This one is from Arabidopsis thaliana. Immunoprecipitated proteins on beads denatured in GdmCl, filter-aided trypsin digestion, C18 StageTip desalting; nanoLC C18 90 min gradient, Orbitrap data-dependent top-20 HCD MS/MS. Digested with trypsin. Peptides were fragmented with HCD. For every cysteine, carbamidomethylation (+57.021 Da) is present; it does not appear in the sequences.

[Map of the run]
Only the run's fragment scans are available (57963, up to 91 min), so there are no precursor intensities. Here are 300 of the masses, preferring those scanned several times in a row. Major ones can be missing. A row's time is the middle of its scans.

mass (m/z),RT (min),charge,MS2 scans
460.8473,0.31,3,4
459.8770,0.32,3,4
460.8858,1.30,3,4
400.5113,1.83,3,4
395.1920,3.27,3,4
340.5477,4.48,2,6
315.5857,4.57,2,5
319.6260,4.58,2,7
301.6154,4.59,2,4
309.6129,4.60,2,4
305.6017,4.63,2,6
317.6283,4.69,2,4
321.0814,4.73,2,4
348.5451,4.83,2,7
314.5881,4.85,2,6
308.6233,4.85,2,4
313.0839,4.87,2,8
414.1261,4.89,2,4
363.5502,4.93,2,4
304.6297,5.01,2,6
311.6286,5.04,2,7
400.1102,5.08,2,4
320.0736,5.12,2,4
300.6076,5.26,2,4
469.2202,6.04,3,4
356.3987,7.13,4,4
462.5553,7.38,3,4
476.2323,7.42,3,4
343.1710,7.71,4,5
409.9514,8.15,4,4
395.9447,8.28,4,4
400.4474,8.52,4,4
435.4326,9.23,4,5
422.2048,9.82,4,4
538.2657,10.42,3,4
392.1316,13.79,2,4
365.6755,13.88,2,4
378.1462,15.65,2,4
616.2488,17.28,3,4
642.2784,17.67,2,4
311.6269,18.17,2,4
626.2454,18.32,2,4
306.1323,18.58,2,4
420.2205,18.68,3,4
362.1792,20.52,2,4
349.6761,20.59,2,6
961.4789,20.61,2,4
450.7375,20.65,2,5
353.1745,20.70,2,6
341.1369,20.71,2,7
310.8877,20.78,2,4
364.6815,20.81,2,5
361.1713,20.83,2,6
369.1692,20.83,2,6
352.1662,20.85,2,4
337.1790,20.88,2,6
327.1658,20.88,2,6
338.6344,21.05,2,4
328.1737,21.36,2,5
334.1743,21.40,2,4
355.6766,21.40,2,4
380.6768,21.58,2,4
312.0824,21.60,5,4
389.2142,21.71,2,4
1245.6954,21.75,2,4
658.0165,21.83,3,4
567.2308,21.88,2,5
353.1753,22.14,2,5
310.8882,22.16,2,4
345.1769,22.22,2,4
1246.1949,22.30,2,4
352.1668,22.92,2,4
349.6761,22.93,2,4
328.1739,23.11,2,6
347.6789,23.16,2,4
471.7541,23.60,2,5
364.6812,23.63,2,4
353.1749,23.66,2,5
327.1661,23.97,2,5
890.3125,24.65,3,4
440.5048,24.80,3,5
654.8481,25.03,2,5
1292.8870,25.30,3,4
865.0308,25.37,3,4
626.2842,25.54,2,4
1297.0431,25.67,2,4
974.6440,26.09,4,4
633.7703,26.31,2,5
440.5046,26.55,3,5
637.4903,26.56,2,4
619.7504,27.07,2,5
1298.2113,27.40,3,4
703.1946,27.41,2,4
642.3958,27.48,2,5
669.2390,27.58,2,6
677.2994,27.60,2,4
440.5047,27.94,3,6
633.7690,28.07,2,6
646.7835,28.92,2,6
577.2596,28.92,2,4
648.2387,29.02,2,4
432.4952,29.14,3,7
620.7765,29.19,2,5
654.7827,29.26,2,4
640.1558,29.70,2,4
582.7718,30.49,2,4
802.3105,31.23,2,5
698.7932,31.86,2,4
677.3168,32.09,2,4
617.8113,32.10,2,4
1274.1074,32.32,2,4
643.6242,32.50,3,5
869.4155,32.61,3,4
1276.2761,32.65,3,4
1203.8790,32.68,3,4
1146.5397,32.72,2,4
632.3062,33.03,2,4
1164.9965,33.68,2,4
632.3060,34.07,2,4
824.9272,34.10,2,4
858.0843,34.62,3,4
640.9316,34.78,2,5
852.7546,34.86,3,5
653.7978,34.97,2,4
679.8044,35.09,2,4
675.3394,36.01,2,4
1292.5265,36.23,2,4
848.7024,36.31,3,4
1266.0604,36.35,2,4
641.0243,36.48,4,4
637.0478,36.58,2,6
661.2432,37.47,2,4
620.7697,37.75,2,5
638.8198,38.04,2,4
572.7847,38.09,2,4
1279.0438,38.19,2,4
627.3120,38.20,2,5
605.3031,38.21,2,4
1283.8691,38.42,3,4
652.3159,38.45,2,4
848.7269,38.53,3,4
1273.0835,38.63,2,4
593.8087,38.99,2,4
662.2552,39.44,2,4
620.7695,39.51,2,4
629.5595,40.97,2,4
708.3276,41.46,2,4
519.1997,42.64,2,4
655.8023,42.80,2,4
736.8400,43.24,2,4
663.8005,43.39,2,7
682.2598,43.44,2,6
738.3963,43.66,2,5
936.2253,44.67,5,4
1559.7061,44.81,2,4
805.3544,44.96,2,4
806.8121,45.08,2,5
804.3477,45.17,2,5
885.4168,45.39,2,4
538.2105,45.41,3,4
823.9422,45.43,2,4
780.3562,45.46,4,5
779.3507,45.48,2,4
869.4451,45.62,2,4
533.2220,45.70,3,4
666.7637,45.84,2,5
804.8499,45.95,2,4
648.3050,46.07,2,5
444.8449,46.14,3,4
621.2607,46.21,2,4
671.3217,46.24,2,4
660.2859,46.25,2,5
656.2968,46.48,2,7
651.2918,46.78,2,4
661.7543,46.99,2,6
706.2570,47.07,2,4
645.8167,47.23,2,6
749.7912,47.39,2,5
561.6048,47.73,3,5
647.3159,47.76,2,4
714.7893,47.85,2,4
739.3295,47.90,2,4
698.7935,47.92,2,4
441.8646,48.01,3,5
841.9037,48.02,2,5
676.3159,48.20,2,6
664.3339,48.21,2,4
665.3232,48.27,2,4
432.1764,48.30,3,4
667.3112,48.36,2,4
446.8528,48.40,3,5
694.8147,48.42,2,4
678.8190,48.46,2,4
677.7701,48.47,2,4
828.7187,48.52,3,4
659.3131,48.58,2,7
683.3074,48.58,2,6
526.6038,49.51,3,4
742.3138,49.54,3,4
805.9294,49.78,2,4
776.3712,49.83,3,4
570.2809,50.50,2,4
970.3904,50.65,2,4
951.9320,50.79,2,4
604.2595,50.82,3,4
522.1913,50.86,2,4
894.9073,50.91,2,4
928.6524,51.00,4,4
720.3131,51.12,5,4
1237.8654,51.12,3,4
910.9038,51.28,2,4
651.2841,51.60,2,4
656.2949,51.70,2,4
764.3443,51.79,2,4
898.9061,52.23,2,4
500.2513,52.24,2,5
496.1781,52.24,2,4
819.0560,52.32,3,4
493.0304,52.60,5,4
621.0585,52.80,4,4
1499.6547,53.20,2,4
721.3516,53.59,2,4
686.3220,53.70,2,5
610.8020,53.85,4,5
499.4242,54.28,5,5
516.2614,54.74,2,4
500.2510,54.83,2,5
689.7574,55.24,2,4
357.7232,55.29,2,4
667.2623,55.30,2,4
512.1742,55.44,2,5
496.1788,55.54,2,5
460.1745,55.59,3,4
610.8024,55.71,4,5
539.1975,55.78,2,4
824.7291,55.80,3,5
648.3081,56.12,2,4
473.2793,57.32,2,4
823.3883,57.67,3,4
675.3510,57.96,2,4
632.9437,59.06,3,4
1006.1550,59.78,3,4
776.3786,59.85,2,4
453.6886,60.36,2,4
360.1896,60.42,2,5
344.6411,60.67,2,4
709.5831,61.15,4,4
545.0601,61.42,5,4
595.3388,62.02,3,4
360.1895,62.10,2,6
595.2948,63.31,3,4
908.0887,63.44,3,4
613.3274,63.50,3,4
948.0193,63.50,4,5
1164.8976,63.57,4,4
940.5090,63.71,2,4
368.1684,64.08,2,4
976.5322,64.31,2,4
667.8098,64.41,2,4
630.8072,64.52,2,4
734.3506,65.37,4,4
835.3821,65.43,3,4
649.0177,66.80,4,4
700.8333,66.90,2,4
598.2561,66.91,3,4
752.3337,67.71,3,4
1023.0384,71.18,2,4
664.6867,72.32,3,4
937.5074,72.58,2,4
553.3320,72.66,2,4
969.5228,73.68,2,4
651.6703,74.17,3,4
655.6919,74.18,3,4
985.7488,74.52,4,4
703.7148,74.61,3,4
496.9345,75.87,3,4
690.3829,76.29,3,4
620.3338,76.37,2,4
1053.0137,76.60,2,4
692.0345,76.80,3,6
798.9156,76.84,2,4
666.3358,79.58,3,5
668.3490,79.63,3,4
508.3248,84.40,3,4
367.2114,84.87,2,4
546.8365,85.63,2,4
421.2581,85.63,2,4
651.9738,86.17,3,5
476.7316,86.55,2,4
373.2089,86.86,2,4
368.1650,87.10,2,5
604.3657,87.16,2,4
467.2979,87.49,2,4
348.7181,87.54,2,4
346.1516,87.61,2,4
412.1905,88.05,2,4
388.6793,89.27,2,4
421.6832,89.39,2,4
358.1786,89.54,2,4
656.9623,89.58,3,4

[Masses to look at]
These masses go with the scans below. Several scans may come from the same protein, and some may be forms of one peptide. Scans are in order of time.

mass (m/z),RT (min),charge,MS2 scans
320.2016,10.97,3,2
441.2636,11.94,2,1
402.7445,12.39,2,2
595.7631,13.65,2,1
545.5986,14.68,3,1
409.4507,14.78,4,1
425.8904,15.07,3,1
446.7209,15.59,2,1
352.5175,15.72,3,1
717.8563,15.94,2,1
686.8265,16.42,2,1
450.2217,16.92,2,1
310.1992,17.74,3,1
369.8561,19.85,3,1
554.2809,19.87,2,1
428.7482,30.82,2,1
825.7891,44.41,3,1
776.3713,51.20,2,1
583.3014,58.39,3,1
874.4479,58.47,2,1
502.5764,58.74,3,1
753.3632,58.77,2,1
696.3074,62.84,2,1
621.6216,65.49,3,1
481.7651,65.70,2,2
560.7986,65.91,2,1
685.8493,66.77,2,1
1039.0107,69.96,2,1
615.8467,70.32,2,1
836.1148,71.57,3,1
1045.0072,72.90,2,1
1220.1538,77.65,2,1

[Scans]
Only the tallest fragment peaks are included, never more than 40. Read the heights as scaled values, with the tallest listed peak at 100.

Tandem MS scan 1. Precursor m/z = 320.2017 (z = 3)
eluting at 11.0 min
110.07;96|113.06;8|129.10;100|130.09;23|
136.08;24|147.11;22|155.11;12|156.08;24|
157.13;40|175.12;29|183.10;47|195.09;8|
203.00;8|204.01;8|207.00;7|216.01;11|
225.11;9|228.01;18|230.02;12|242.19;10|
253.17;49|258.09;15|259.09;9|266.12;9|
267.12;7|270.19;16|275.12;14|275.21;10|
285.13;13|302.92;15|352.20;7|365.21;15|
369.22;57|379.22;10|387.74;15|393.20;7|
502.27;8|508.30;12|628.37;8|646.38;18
Candidates:
* AIKEEIKK, probability 0.99
Source protein: 5-methyltetrahydropteroyltriglutamate--homocysteine methyltransferase 1 (MS1, O50008) (or a close relative)
Peak annotations: 147.11 [y1 +K], 275.21 [y2 +K], 646.38 [y5 +EEI], 387.74 [y6 2+ +K], 129.10 [y1-H2O], 130.09 [y1-NH3], 628.37 [y5-H2O], 157.13 [a2]

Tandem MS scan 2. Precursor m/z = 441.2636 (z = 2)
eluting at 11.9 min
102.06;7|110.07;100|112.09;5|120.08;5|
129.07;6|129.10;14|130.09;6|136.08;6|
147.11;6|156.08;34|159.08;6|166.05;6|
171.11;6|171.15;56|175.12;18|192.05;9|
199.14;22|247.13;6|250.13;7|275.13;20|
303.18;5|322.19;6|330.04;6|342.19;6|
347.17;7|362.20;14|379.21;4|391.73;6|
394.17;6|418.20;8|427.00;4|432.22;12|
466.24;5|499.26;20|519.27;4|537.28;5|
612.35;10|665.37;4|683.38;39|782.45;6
Candidates:
* VVALHGSAK, probability 0.99
Source protein: Pectin acetylesterase 7 (PAE7, Q940J8)
Peak annotations: 147.11 [y1 +K], 362.20 [y4 +GSA], 499.26 [y5 +H], 250.13 [y5 2+], 612.35 [y6 +L], 683.38 [y7 +A], 342.19 [y7 2+], 782.45 [y8 +V], 391.73 [y8 2+], 199.14 [b2 +VV], 129.10 [y1-H2O], 130.09 [y1-NH3], 665.37 [y7-H2O], 171.15 [a2], 159.08 [int. SA], 171.11 [int. VA], 322.19 [int. ALH], 379.21 [int. ALHG], 110.07 [Imm-H]

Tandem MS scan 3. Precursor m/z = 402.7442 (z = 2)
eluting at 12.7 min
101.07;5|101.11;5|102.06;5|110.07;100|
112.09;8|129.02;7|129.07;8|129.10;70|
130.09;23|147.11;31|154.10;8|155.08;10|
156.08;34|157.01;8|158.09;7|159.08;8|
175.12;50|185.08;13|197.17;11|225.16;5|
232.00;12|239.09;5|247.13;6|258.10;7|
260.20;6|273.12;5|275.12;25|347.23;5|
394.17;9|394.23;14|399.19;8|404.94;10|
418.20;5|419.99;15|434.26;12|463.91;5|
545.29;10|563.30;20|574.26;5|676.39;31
Candidates:
* KLESSLK, probability 0.99
Source protein: Photosystem I reaction center subunit III, chloroplastic (PSAF, Q9SHE8)
Peak annotations: 147.11 [y1 +K], 260.20 [y2 +L], 347.23 [y3 +S], 434.26 [y4 +S], 563.30 [y5 +E], 676.39 [y6 +L], 545.29 [b5], 129.10 [y1-H2O], 130.09 [y1-NH3], 225.16 [b2-NH3], 101.11 [a1], 394.23 [prec-NH3 2+], 102.06 [Imm-E]

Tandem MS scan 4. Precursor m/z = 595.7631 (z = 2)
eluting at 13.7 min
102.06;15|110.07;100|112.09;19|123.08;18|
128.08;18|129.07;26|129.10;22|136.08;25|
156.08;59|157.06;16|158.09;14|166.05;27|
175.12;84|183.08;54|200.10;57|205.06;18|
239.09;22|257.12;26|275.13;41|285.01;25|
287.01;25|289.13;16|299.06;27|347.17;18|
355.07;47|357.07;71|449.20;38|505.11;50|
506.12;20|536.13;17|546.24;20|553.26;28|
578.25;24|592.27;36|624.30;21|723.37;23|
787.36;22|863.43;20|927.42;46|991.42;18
Candidates:
* AQGM[+15.9949]YASTAM[+15.9949]K, probability 0.99
Source protein: Dirigent protein 1 (DIR1, Q9FIG6)
Peak annotations: 553.26 [y5], 624.30 [y6 +A], 787.36 [y7 +Y], 991.42 [y9 +GM[+15.9949]], 200.10 [b2 +AQ], 257.12 [b3 +G], 129.10 [y1-H2O], 449.20 [y4-NH3], 723.37 [y7-CH4SO], 927.42 [y9-CH4SO], 183.08 [b2-NH3], 136.08 [Imm-Y]

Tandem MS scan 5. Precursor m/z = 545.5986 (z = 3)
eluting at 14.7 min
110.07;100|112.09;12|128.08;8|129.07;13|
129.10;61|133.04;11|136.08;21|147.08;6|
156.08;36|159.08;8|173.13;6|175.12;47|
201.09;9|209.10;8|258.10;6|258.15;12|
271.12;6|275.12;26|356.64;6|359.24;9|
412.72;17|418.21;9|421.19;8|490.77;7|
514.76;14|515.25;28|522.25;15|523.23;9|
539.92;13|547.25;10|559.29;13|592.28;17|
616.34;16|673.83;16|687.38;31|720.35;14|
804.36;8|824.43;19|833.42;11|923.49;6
Candidates:
* CKDNHGVHAQEALR, probability 0.99
Source protein: Large ribosomal subunit protein uL16x (RPL10C, Q93W22)
Peak annotations: 175.12 [y1 +R], 359.24 [y3 +AL], 616.34 [y5 +QE], 687.38 [y6 +A], 824.43 [y7 +H], 412.72 [y7 2+], 490.77 [y9 2+ +GV], 559.29 [y10 2+ +H], 673.83 [y12 2+ +DN], 356.64 [b6 2+], 271.12 [b2-H2O], 133.04 [a1], 539.92 [prec-NH3 3+], 201.09 [int. EA], 209.10 [int. HA], 110.07 [Imm-H], 112.09 [Imm-R-NH3]

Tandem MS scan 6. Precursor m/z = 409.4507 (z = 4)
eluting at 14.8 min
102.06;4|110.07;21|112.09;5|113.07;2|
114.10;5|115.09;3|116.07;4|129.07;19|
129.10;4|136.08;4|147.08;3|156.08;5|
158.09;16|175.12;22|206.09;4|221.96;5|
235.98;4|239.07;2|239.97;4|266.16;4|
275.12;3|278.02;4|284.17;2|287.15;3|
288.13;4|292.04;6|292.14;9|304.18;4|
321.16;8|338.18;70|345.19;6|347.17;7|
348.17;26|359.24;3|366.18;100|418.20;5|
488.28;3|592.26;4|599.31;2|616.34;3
The same neutral mass as scan 5, in a different charge state and at about the same time. Recurring here: that scan's y1, y3 and y5.
Candidates:
* CKDNHGVHAQEALR, probability 0.90
Source protein: Large ribosomal subunit protein uL16x (RPL10C, Q93W22)
Peak annotations: 175.12 [y1 +R], 359.24 [y3 +AL], 488.28 [y4 +E], 616.34 [y5 +Q], 158.09 [y1-NH3], 599.31 [y5-NH3], 102.06 [Imm-E], 110.07 [Imm-H], 112.09 [Imm-R-NH3]

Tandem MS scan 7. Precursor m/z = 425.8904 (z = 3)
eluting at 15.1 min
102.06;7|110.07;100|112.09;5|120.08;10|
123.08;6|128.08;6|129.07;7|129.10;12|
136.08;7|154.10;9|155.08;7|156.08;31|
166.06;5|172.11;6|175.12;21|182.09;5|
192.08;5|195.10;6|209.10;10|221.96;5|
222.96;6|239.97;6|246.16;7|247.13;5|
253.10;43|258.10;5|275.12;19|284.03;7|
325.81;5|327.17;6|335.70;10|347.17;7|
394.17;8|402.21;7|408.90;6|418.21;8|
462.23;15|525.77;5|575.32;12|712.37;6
Candidates:
* AHQQVHISEAR, probability 0.99
Source protein: Chlorophyllide a oxygenase, chloroplastic (CAO, Q9MBA1)
Peak annotations: 175.12 [y1 +R], 246.16 [y2 +A], 462.23 [y4 +SE], 575.32 [y5 +I], 712.37 [y6 +H], 402.21 [y10 3+], 209.10 [b2 +AH], 525.77 [y9-NH3 2+], 102.06 [Imm-E], 110.07 [Imm-H], 112.09 [Imm-R-NH3]

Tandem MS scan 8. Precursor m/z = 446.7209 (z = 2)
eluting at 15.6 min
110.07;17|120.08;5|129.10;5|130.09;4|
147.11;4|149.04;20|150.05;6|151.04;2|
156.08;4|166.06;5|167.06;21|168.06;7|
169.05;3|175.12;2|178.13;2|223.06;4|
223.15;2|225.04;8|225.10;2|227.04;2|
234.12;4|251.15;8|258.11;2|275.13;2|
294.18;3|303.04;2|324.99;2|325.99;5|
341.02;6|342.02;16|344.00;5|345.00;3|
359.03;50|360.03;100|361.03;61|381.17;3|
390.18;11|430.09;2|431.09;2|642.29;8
Candidates:
* LHSCTFK, probability 0.90
Source protein: Large ribosomal subunit protein eL31z (RPL31A, Q9SLL7) (or a close relative)
Peak annotations: 147.11 [y1 +K], 294.18 [y2 +F], 642.29 [y5 +SCT], 390.18 [y6 2+ +H], 251.15 [b2 +LH], 129.10 [y1-H2O], 130.09 [y1-NH3], 381.17 [y6-H2O 2+], 223.15 [a2], 110.07 [Imm-H], 120.08 [Imm-F]

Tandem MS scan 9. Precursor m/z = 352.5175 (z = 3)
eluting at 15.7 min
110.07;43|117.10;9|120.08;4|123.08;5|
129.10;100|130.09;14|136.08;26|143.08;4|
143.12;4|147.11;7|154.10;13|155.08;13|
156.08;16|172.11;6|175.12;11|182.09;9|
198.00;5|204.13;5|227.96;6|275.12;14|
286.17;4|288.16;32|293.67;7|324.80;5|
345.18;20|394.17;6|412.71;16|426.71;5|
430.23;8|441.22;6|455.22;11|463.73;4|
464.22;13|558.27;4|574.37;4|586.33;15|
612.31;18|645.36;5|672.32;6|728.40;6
Candidates:
* RRFDNYGK, probability 0.95
Source protein: Photosystem I reaction center subunit III, chloroplastic (PSAF, Q9SHE8)
Peak annotations: 147.11 [y1 +K], 204.13 [y2 +G], 288.16 [b4 2+], 345.18 [b5 2+ +N], 426.71 [b6 2+ +Y], 455.22 [b7 2+ +G], 129.10 [y1-H2O], 130.09 [y1-NH3], 672.32 [b5-NH3], 120.08 [Imm-F], 136.08 [Imm-Y]

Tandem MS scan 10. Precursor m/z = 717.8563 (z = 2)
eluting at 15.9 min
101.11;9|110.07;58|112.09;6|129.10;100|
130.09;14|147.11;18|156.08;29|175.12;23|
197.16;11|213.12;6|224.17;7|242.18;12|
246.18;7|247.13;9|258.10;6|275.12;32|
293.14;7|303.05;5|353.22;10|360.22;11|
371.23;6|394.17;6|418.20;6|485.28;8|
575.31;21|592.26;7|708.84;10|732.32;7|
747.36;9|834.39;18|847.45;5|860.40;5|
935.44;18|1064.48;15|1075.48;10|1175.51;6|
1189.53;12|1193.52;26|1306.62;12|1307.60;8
Candidates:
* KLEETSGDSGANVK, probability 0.99
Source protein: V-type proton ATPase subunit G1 (VHA-G1, O82628)
Peak annotations: 147.11 [y1 +K], 246.18 [y2 +V], 360.22 [y3 +N], 575.31 [y6 +SGA], 747.36 [y8 +GD], 834.39 [y9 +S], 935.44 [y10 +T], 1064.48 [y11 +E], 1193.52 [y12 +E], 1306.62 [y13 +L], 242.18 [b2 +KL], 371.23 [b3 +E], 860.40 [b8], 1075.48 [b11 +SGA], 1189.53 [b12 +N], 129.10 [y1-H2O], 130.09 [y1-NH3], 1175.51 [y12-H2O], 224.17 [b2-H2O], 353.22 [b3-H2O], 101.11 [a1], 708.84 [prec-H2O 2+]

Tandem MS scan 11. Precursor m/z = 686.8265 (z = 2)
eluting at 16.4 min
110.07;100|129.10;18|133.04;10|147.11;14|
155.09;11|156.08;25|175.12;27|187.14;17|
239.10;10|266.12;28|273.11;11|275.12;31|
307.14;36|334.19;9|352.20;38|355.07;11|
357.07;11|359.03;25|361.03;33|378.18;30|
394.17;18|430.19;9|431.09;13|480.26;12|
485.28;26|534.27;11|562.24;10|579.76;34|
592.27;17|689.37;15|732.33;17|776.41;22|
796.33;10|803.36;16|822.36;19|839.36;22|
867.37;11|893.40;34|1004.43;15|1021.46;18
Candidates:
* TLHQAGCAGVACK, probability 0.99
Source protein: Beta-D-xylosidase 1 (BXL1, Q9FGY1)
Peak annotations: 147.11 [y1 +K], 307.14 [y2 +C], 378.18 [y3 +A], 534.27 [y5 +GV], 822.36 [y8 +GCA], 893.40 [y9 +A], 1021.46 [y10 +Q], 579.76 [y11 2+ +H], 352.20 [b3 +TLH], 480.26 [b4 +Q], 129.10 [y1-H2O], 1004.43 [y10-NH3], 334.19 [b3-H2O], 187.14 [a2], 266.12 [int. HQ], 110.07 [Imm-H], 133.04 [Imm-C(cam)]

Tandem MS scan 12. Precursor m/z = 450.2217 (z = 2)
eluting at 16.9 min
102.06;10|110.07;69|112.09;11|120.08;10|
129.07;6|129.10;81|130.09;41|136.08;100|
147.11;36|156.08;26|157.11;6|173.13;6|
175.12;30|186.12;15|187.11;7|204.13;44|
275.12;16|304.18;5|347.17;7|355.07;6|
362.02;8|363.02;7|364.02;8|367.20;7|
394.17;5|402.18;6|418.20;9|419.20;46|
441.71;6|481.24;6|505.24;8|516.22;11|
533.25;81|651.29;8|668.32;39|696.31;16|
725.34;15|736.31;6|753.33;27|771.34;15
Candidates:
* RFDNYGK, probability 0.99
Source protein: Photosystem I reaction center subunit III, chloroplastic (PSAF, Q9SHE8)
Peak annotations: 147.11 [y1 +K], 204.13 [y2 +G], 367.20 [y3 +Y], 481.24 [y4 +N], 304.18 [b2 +RF], 419.20 [b3 +D], 533.25 [b4 +N], 696.31 [b5 +Y], 753.33 [b6 +G], 129.10 [y1-H2O], 130.09 [y1-NH3], 186.12 [y2-H2O], 187.11 [y2-NH3], 402.18 [b3-NH3], 516.22 [b4-NH3], 736.31 [b6-NH3], 668.32 [a5], 725.34 [a6], 441.71 [prec-NH3 2+], 112.09 [Imm-R-NH3], 120.08 [Imm-F], 136.08 [Imm-Y]

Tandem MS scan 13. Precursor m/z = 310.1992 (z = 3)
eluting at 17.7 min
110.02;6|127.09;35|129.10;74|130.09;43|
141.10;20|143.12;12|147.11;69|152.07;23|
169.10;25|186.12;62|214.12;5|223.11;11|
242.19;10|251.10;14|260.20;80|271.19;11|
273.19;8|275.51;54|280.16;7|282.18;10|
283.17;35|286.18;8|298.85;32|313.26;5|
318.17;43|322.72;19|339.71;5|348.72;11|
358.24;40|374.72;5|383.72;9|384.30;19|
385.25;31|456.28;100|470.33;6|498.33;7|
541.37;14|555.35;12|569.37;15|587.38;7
Candidates:
* NVAVK[+42.0470]DLK, probability 0.85
Source protein: Elongation factor 1-alpha 1 (A1, P0DH99)
Peak annotations: 147.11 [y1 +K], 260.20 [y2 +L], 273.19 [y4 2+ +K[+42.0470]D], 322.72 [y5 2+ +V], 358.24 [y6 2+ +A], 214.12 [b2 +NV], 129.10 [y1-H2O], 130.09 [y1-NH3], 242.19 [y2-H2O], 186.12 [a2], 385.25 [int. VK[+42.0470]D], 456.28 [int. AVK[+42.0470]D], 498.33 [int. VK[+42.0470]DL]

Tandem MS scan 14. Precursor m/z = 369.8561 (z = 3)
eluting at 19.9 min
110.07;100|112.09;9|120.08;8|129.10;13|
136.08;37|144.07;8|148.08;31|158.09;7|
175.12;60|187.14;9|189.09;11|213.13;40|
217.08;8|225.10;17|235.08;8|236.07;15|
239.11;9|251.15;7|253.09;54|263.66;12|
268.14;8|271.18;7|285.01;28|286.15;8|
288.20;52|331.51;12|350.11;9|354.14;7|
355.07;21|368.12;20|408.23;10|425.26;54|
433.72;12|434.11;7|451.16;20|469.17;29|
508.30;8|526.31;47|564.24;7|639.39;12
Candidates:
* DHDTLTHLR, probability 0.99
Source protein: Thylakoid lumenal 19 kDa protein, chloroplastic (At3g63540, P82658)
Peak annotations: 175.12 [y1 +R], 288.20 [y2 +L], 425.26 [y3 +H], 213.13 [y3 2+], 526.31 [y4 +T], 263.66 [y4 2+], 639.39 [y5 +L], 331.51 [y8 3+ +HDT], 253.09 [b2 +DH], 368.12 [b3 +D], 469.17 [b4 +T], 158.09 [y1-NH3], 271.18 [y2-NH3], 408.23 [y3-NH3], 508.30 [y4-H2O], 235.08 [b2-H2O], 350.11 [b3-H2O], 451.16 [b4-H2O], 564.24 [b5-H2O], 225.10 [a2], 189.09 [int. DT-CO], 217.08 [int. DT], 239.11 [int. TH], 251.15 [int. HL], 354.14 [int. HDT], 110.07 [Imm-H], 112.09 [Imm-R-NH3]

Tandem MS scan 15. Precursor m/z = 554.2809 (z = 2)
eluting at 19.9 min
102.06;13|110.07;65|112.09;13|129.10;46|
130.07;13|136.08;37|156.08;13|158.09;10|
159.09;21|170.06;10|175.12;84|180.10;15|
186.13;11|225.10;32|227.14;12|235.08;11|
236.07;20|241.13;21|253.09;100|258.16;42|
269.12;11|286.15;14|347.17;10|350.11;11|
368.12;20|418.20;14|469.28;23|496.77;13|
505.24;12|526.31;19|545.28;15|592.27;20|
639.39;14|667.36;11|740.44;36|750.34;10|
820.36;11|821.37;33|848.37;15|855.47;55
The same neutral mass as scan 14, in a different charge state and at about the same time. Shared peaks include that scan's b2, b3, y1, y4 and y5.
Candidates:
* DHDTLTHLR, probability 0.99
Source protein: Thylakoid lumenal 19 kDa protein, chloroplastic (At3g63540, P82658)
Peak annotations: 175.12 [y1 +R], 526.31 [y4 +THL], 639.39 [y5 +L], 740.44 [y6 +T], 855.47 [y7 +D], 496.77 [y8 2+ +H], 253.09 [b2 +DH], 368.12 [b3 +D], 820.36 [b7], 158.09 [y1-NH3], 235.08 [b2-H2O], 350.11 [b3-H2O], 225.10 [a2], 545.28 [prec-H2O 2+], 110.07 [Imm-H], 112.09 [Imm-R-NH3]

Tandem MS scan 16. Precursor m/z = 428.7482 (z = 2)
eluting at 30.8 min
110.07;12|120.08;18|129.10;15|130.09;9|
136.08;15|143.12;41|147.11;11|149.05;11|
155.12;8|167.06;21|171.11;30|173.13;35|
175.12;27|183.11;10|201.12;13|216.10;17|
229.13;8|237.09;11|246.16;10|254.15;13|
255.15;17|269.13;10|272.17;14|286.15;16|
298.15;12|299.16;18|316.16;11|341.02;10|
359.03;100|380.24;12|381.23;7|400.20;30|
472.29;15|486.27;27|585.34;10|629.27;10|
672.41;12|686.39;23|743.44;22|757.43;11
Candidates:
* AVVDSLPR, probability 0.95
Source protein: alpha,alpha-trehalose-phosphate synthase (UDP-forming) (AN1_LOCUS6063, A0A654EMT0)
Peak annotations: 175.12 [y1 +R], 272.17 [y2 +P], 472.29 [y4 +SL], 686.39 [y6 +VD], 171.11 [b2 +AV], 255.15 [y2-NH3], 143.12 [a2]

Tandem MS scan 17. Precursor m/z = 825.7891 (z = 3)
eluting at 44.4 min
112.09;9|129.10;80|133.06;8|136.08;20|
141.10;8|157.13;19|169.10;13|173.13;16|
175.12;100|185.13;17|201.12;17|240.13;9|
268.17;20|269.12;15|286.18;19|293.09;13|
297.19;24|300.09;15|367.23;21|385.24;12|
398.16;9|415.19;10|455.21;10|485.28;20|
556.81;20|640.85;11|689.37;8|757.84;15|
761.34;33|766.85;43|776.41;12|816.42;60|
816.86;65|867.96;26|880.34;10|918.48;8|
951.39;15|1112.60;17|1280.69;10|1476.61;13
Candidates:
* ALTVVEKPVEEPAPAKPASASLDR, probability 0.90
Source protein: Uncharacterized protein At3g61260 (At3g61260, Q9M2D8)
Peak annotations: 175.12 [y1 +R], 816.42 [y8], 1112.60 [y11 +PAK], 556.81 [y11 2+], 1280.69 [y13 +PA], 640.85 [y13 2+], 867.96 [y17 2+], 185.13 [b2 +AL], 286.18 [b3 +T], 385.24 [b4 +V], 268.17 [b3-H2O], 367.23 [b4-H2O], 157.13 [a2], 141.10 [int. PA-CO], 169.10 [int. PA], 173.13 [int. TV-CO], 201.12 [int. TV], 240.13 [int. APA], 297.19 [int. PAK], 455.21 [int. PVEE], 112.09 [Imm-R-NH3]

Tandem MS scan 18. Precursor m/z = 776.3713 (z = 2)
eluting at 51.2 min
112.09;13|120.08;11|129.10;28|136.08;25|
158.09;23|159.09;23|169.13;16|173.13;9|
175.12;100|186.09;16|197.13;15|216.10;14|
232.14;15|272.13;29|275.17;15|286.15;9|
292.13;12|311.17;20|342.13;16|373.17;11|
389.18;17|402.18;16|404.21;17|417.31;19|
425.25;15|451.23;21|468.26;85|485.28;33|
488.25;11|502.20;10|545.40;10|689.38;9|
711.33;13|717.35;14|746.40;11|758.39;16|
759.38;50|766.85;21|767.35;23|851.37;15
Candidates:
* NAASTYNILNEEGR, probability 0.90
Source protein: NADH dehydrogenase [ubiquinone] 1 alpha subcomplex assembly factor 3 (AXX17_At3g54560, A0A178VD63)
Peak annotations: 175.12 [y1 +R], 232.14 [y2 +G], 717.35 [y6], 186.09 [b2 +NA], 158.09 [a2], 112.09 [Imm-R-NH3], 136.08 [Imm-Y]

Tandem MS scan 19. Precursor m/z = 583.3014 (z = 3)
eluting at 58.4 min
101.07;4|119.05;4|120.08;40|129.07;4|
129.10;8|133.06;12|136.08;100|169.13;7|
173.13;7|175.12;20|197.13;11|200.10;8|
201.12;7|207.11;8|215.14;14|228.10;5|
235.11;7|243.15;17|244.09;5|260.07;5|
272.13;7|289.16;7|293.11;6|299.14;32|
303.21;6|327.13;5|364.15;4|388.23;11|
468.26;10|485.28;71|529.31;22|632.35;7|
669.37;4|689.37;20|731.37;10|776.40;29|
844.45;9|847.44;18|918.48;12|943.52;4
Candidates:
* ELAQAYEVLSDPEKR, probability 0.90
Source protein: Chaperone protein dnaJ 3 (ATJ3, Q94AW8) (or a close relative)
Peak annotations: 175.12 [y1 +R], 303.21 [y2 +K], 529.31 [y4 +PE], 731.37 [y6 +SD], 844.45 [y7 +L], 943.52 [y8 +V], 215.14 [a2], 364.15 [int. AYE], 101.07 [Imm-Q], 136.08 [Imm-Y]

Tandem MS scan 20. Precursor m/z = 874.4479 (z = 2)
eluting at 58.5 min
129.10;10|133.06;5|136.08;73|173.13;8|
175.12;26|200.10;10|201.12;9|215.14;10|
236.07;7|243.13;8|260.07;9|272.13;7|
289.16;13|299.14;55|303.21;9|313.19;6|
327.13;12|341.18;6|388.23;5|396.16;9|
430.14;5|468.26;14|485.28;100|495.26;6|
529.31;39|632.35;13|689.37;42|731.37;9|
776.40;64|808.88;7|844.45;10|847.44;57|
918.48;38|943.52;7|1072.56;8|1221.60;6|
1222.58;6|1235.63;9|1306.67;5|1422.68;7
The same neutral mass as scan 19, in a different charge state and at about the same time. Recurring here: scan 19's y1, y2, y4, y6, y7 and y8.
Candidates:
* ELAQAYEVLSDPEKR, probability 0.99
Source protein: Chaperone protein dnaJ 3 (ATJ3, Q94AW8) (or a close relative)
Peak annotations: 175.12 [y1 +R], 303.21 [y2 +K], 529.31 [y4 +PE], 731.37 [y6 +SD], 844.45 [y7 +L], 943.52 [y8 +V], 1072.56 [y9 +E], 1235.63 [y10 +Y], 1306.67 [y11 +A], 243.13 [b2 +EL], 495.26 [b5-H2O], 215.14 [a2], 313.19 [int. LAQ], 136.08 [Imm-Y]

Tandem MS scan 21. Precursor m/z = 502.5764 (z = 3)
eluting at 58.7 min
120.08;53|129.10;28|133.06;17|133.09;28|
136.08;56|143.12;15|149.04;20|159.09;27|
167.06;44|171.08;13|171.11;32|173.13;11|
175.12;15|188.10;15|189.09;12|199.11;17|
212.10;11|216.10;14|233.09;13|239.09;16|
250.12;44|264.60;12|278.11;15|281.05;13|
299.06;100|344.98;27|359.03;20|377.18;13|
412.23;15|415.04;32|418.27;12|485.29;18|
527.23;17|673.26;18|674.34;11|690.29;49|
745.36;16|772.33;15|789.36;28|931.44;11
Candidates:
* NYVPTWAFDHQK, probability 0.99
Source protein: Xyloglucan endotransglucosylase/hydrolase protein 4 (XTH4, Q39099)
Peak annotations: 412.23 [y3 +HQK], 745.36 [y6 +AFD], 931.44 [y7 +W], 278.11 [b2 +NY], 377.18 [b3 +V], 129.10 [y1-H2O], 250.12 [a2], 120.08 [Imm-F], 136.08 [Imm-Y], 159.09 [Imm-W]

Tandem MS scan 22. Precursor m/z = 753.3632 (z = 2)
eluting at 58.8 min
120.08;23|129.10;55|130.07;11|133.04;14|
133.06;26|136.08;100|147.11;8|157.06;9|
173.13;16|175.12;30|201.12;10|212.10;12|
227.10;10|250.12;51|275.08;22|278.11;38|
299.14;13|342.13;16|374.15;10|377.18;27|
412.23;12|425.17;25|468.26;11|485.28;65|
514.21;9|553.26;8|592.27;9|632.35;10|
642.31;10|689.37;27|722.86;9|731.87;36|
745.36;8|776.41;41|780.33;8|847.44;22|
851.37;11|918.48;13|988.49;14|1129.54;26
The same neutral mass as scan 21, at another charge and at about the same time. Recurring here: that scan's b2, b3, y3 and y6.
Candidates:
* NYVPTWAFDHQK, probability 0.90
Source protein: Xyloglucan endotransglucosylase/hydrolase protein 4 (XTH4, Q39099)
Peak annotations: 147.11 [y1 +K], 412.23 [y3 +HQ], 745.36 [y6 +AFD], 1129.54 [y9 +PTW], 278.11 [b2 +NY], 377.18 [b3 +V], 129.10 [y1-H2O], 250.12 [a2], 120.08 [Imm-F], 136.08 [Imm-Y]

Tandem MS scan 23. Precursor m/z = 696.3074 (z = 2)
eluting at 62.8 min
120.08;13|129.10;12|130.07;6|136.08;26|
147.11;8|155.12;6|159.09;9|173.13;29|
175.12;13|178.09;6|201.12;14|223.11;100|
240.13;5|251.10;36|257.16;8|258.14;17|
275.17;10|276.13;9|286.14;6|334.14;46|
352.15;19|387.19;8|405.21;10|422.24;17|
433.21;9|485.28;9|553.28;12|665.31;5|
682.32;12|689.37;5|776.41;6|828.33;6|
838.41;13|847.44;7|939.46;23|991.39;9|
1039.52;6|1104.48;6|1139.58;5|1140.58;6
Candidates:
* WTIYNYCTDR, probability 0.90
Source protein: Xyloglucan endotransglucosylase/hydrolase protein 4 (XTH4, Q39099)
Peak annotations: 175.12 [y1 +R], 828.33 [y6], 991.39 [y7 +Y], 1104.48 [y8 +I], 136.08 [Imm-Y], 159.09 [Imm-W]
Further peaks fit a co-eluting peptide: SYTVTGVEMFQK (2+, m/z 695.34): 147.11 [y1], 251.10 [b2], 275.17 [y2], 352.15 [b3], 422.24 [y3], 553.28 [y4], 682.32 [y5], 838.41 [y7], 939.46 [y8], 1139.58 [y10]

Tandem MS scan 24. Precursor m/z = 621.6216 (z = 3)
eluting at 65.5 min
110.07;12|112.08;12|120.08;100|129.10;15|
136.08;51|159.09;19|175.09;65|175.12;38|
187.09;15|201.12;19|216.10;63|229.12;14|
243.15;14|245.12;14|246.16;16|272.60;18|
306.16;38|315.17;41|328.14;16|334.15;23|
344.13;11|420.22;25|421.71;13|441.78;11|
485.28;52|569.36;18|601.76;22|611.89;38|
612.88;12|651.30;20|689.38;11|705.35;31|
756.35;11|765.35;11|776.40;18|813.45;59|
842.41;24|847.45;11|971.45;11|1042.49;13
Candidates:
* FWEVVCAEHGIDSTGR, probability 0.99
Source protein: Tubulin beta-8 chain (TUBB8, P29516)
Peak annotations: 175.12 [y1 +R], 420.22 [y4 +STG], 705.35 [y7 +GID], 842.41 [y8 +H], 421.71 [y8 2+], 971.45 [y9 +E], 1042.49 [y10 +A], 601.76 [y11 2+ +C], 651.30 [y12 2+ +V], 765.35 [y14 2+ +EV], 334.15 [b2 +FW], 756.35 [y14-H2O 2+], 306.16 [a2], 201.12 [int. EV-CO], 229.12 [int. EV], 110.07 [Imm-H], 120.08 [Imm-F], 159.09 [Imm-W]

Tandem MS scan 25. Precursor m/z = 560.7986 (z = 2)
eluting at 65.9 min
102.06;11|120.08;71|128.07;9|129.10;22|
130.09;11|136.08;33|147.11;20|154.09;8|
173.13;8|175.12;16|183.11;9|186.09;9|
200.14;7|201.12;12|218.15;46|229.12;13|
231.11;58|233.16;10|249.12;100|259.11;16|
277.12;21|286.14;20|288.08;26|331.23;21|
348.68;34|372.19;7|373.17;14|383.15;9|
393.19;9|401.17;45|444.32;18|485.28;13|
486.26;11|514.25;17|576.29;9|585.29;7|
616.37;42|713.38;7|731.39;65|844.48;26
Candidates:
* EFLN[+0.9840]GDLIAK, probability 0.99
Source protein: Photosystem I reaction center subunit III, chloroplastic (PSAF, Q9SHE8)
Peak annotations: 147.11 [y1 +K], 218.15 [y2 +A], 331.23 [y3 +I], 444.32 [y4 +L], 616.37 [y6 +GD], 731.39 [y7 +N[+0.9840]], 844.48 [y8 +L], 277.12 [b2 +EF], 129.10 [y1-H2O], 130.09 [y1-NH3], 200.14 [y2-H2O], 201.12 [y2-NH3], 713.38 [y7-H2O], 259.11 [b2-H2O], 372.19 [b3-H2O], 102.06 [a1], 249.12 [a2], 229.12 [int. LN[+0.9840]], 286.14 [int. LN[+0.9840]G], 288.08 [int. N[+0.9840]GD], 401.17 [int. LN[+0.9840]GD], 120.08 [Imm-F]

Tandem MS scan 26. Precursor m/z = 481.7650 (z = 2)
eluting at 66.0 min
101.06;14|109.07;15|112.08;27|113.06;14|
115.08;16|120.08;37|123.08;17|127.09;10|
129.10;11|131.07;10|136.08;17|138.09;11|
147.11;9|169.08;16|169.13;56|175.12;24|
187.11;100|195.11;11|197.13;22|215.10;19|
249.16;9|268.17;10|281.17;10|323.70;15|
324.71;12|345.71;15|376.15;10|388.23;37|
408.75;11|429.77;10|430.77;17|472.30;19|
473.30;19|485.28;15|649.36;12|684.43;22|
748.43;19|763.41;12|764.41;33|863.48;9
Candidates:
* DVVEM[+15.9949]LLK, probability 0.90
Source protein: V-type proton ATPase subunit G1 (VHA-G1, O82628)
Peak annotations: 147.11 [y1 +K], 649.36 [y5], 748.43 [y6 +V], 215.10 [b2 +DV], 129.10 [y1-H2O], 684.43 [y6-CH4SO], 187.11 [a2]

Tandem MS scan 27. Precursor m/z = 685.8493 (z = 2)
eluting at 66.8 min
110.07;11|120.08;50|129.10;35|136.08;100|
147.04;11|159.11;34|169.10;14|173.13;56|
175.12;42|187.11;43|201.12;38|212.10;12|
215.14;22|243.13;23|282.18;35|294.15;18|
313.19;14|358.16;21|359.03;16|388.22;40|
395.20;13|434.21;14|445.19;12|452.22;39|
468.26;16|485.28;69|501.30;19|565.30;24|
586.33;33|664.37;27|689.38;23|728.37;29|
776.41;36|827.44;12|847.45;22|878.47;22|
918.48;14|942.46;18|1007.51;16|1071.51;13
Candidates:
* VSLEDVYLGTM[+15.9949]K, probability 0.99
Source protein: Chaperone protein dnaJ 3 (ATJ3, Q94AW8)
Peak annotations: 294.15 [y2 +M[+15.9949]K], 395.20 [y3 +T], 452.22 [y4 +G], 565.30 [y5 +L], 728.37 [y6 +Y], 827.44 [y7 +V], 942.46 [y8 +D], 1071.51 [y9 +E], 187.11 [b2 +VS], 129.10 [y1-H2O], 388.22 [y4-CH4SO], 434.21 [y4-H2O], 501.30 [y5-CH4SO], 664.37 [y6-CH4SO], 878.47 [y8-CH4SO], 1007.51 [y9-CH4SO], 169.10 [b2-H2O], 282.18 [b3-H2O], 159.11 [a2], 358.16 [int. LED], 445.19 [int. SLED], 136.08 [Imm-Y]

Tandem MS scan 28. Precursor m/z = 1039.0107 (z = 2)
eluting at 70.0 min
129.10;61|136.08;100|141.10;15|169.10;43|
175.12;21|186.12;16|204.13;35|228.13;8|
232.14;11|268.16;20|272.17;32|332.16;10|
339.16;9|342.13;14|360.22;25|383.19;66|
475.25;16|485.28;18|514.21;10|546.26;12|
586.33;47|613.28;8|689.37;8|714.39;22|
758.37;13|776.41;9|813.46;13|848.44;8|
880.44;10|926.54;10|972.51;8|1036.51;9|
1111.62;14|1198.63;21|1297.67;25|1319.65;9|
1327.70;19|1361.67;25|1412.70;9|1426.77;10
Candidates:
* KDETGQVYYLYEIDGVGK, probability 0.90
Source protein: Thylakoid lumenal 19 kDa protein, chloroplastic (At3g63540, P82658)
Peak annotations: 204.13 [y2 +GK], 360.22 [y4 +GV], 475.25 [y5 +D], 880.44 [y8 +YEI], 1319.65 [y11 +YYL], 758.37 [b7], 129.10 [y1-H2O], 186.12 [y2-H2O], 514.21 [b5-NH3], 136.08 [Imm-Y]

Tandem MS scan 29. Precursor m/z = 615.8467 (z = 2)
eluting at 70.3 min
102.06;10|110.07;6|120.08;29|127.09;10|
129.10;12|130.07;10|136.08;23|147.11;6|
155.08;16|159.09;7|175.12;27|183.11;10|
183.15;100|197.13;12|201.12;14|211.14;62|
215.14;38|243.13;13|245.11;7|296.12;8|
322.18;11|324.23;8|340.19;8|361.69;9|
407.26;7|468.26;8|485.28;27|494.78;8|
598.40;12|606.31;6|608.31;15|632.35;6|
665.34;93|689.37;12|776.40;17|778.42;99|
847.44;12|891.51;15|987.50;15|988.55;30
Candidates:
* ELPIIGGTGAFR, probability 0.99
Source protein: Dirigent protein 1 (DIR1, Q9FIG6)
Peak annotations: 175.12 [y1 +R], 608.31 [y6], 665.34 [y7 +G], 778.42 [y8 +I], 891.51 [y9 +I], 988.55 [y10 +P], 494.78 [y10 2+], 243.13 [b2 +EL], 340.19 [b3 +P], 322.18 [b3-H2O], 102.06 [a1], 215.14 [a2], 183.15 [int. LP-CO], 211.14 [int. LP], 324.23 [int. LPI], 120.08 [Imm-F]

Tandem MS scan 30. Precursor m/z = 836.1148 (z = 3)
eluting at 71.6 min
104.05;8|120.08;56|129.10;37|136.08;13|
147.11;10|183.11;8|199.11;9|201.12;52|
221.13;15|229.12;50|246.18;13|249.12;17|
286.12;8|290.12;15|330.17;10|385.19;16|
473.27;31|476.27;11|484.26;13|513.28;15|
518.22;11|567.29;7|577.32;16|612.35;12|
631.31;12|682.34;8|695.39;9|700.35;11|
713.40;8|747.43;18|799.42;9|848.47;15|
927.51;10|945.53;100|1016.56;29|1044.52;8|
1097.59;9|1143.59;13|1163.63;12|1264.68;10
Candidates:
* VETGMIKPGMVVTFAPTGLTTEVK, probability 0.99
Source protein: Elongation factor 1-alpha 1 (A1, P0DH99)
Peak annotations: 147.11 [y1 +K], 246.18 [y2 +V], 476.27 [y4 +TE], 577.32 [y5 +T], 747.43 [y7 +GL], 848.47 [y8 +T], 945.53 [y9 +P], 473.27 [y9 2+], 1016.56 [y10 +A], 1163.63 [y11 +F], 1264.68 [y12 +T], 229.12 [b2 +VE], 330.17 [b3 +T], 518.22 [b5 +GM], 631.31 [b6 +I], 1044.52 [b10], 1143.59 [b11 +V], 129.10 [y1-H2O], 927.51 [y9-H2O], 201.12 [a2], 199.11 [int. PT], 221.13 [int. TF-CO], 249.12 [int. TF], 286.12 [int. PGM], 290.12 [int. TGM], 385.19 [int. PGMV], 484.26 [int. PGMVV], 104.05 [Imm-M], 120.08 [Imm-F]

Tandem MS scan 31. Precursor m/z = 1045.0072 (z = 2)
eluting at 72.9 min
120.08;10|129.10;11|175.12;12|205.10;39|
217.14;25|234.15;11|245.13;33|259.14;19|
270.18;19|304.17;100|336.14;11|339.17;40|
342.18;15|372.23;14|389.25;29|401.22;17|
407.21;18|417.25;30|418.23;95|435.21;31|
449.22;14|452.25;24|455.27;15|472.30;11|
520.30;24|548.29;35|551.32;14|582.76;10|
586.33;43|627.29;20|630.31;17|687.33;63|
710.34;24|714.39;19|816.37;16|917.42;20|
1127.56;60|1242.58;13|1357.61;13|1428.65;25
Candidates:
* FGVIMIADDPLTEGPDPSSK, probability 0.99
Source protein: Dirigent protein 1 (DIR1, Q9FIG6) (or a close relative)
Peak annotations: 234.15 [y2 +SK], 418.23 [y4 +PS], 630.31 [y6 +PD], 687.33 [y7 +G], 816.37 [y8 +E], 917.42 [y9 +T], 1127.56 [y11 +PL], 1242.58 [y12 +D], 1357.61 [y13 +D], 1428.65 [y14 +A], 205.10 [b2 +FG], 304.17 [b3 +V], 417.25 [b4 +I], 548.29 [b5 +M], 129.10 [y1-H2O], 389.25 [a4], 520.30 [a5], 217.14 [int. IM-CO], 245.13 [int. IM], 270.18 [int. GVI], 401.22 [int. GVIM], 120.08 [Imm-F]

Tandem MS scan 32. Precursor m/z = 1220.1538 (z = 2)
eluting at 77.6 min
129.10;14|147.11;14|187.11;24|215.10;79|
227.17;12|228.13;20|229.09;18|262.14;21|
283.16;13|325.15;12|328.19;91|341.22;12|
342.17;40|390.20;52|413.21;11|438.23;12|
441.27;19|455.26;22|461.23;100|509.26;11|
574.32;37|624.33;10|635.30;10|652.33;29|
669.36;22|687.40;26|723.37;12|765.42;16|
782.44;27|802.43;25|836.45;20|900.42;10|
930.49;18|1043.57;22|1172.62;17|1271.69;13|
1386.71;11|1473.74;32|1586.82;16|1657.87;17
Candidates:
* DVILNNLALSDVELQDLIAGADK, probability 0.99
Source protein: Thylakoid lumenal 19 kDa protein, chloroplastic (At3g63540, P82658)
Peak annotations: 147.11 [y1 +K], 262.14 [y2 +D], 390.20 [y4 +GA], 461.23 [y5 +A], 574.32 [y6 +I], 687.40 [y7 +L], 802.43 [y8 +D], 930.49 [y9 +Q], 1043.57 [y10 +L], 1172.62 [y11 +E], 1271.69 [y12 +V], 1386.71 [y13 +D], 1473.74 [y14 +S], 1586.82 [y15 +L], 1657.87 [y16 +A], 215.10 [b2 +DV], 328.19 [b3 +I], 441.27 [b4 +L], 669.36 [b6 +NN], 782.44 [b7 +L], 129.10 [y1-H2O], 652.33 [b6-NH3], 765.42 [b7-NH3], 836.45 [b8-NH3], 187.11 [a2], 227.17 [int. IL], 228.13 [int. LN], 229.09 [int. NN], 341.22 [int. ILN], 342.17 [int. LNN], 413.21 [int. NNLA], 455.26 [int. ILNN]

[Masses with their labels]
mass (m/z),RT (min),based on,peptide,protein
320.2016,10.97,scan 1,AIKEEIKK,MS1 (or a close relative)
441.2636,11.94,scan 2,VVALHGSAK,PAE7
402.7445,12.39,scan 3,KLESSLK,PSAF
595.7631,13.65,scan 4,AQGM[+15.9949]YASTAM[+15.9949]K,DIR1
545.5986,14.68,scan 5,CKDNHGVHAQEALR,RPL10C
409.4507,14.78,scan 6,CKDNHGVHAQEALR,RPL10C
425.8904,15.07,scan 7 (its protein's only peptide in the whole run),AHQQVHISEAR,CAO (rests on one peptide)
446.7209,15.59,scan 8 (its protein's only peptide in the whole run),LHSCTFK,RPL31A (or a close relative) (rests on one peptide)
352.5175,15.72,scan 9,RRFDNYGK,PSAF
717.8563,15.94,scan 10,KLEETSGDSGANVK,VHA-G1
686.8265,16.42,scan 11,TLHQAGCAGVACK,BXL1
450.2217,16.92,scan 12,RFDNYGK,PSAF
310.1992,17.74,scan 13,NVAVK[+42.0470]DLK,A1
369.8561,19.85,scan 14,DHDTLTHLR,At3g63540
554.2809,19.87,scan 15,DHDTLTHLR,At3g63540
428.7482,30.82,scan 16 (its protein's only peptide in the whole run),AVVDSLPR,"alpha,alpha-trehalose-phosphate synthase (UDP-forming) (A0A654EMT0) (rests on one peptide)"
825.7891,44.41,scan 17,ALTVVEKPVEEPAPAKPASASLDR,At3g61260
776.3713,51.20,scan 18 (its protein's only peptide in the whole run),NAASTYNILNEEGR,NADH dehydrogenase [ubiquinone] 1 alpha subcomplex assembly factor 3 (A0A178VD63) (rests on one peptide)
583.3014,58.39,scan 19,ELAQAYEVLSDPEKR,ATJ3 (or a close relative)
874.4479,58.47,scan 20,ELAQAYEVLSDPEKR,ATJ3 (or a close relative)
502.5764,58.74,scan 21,NYVPTWAFDHQK,XTH4
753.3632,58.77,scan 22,NYVPTWAFDHQK,XTH4
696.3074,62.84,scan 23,WTIYNYCTDR,XTH4
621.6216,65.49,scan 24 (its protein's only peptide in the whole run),FWEVVCAEHGIDSTGR,TUBB8 (rests on one peptide)
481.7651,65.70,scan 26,DVVEM[+15.9949]LLK,VHA-G1
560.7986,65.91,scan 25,EFLN[+0.9840]GDLIAK,PSAF
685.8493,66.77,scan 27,VSLEDVYLGTM[+15.9949]K,ATJ3
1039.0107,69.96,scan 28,KDETGQVYYLYEIDGVGK,At3g63540
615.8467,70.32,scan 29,ELPIIGGTGAFR,DIR1
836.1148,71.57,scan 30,VETGMIKPGMVVTFAPTGLTTEVK,A1
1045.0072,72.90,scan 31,FGVIMIADDPLTEGPDPSSK,DIR1 (or a close relative)
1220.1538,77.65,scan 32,DVILNNLALSDVELQDLIAGADK,At3g63540

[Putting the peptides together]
- Scans 3, 9, 12 and 25: 4 peptides of Photosystem I reaction center subunit III, chloroplastic (PSAF, Q9SHE8). These scans cover residues 91-97, 118-125 and 210-219 of its 221 residues.
- Scans 4, 29 and 31: 3 peptides of Dirigent protein 1 (DIR1, Q9FIG6). These scans cover residues 73-92, 97-107 and 143-154 of its 182 residues. 1 of the peptides could also come from a close relative.
- Scans 10 and 26: 2 peptides of V-type proton ATPase subunit G1 (VHA-G1, O82628). These scans cover residues 60-73 and 96-103 of its 110 residues.
- Scans 13 and 30: 2 peptides of Elongation factor 1-alpha 1 (A1, P0DH99). These scans cover residues 255-278 and 302-309 of its 449 residues.
- Scans 14, 15, 28 and 32: 3 peptides of Thylakoid lumenal 19 kDa protein, chloroplastic (At3g63540, P82658). These scans cover residues 138-160, 167-184 and 212-220 of its 229 residues.
- Scans 19, 20 and 27: 2 peptides of Chaperone protein dnaJ 3 (ATJ3, Q94AW8). These scans cover residues 54-68 and 127-138 of its 420 residues. 1 of the peptides could also come from a close relative.
- Scans 21, 22 and 23: 2 peptides of Xyloglucan endotransglucosylase/hydrolase protein 4 (XTH4, Q39099). These scans cover residues 38-49 and 271-280 of its 296 residues.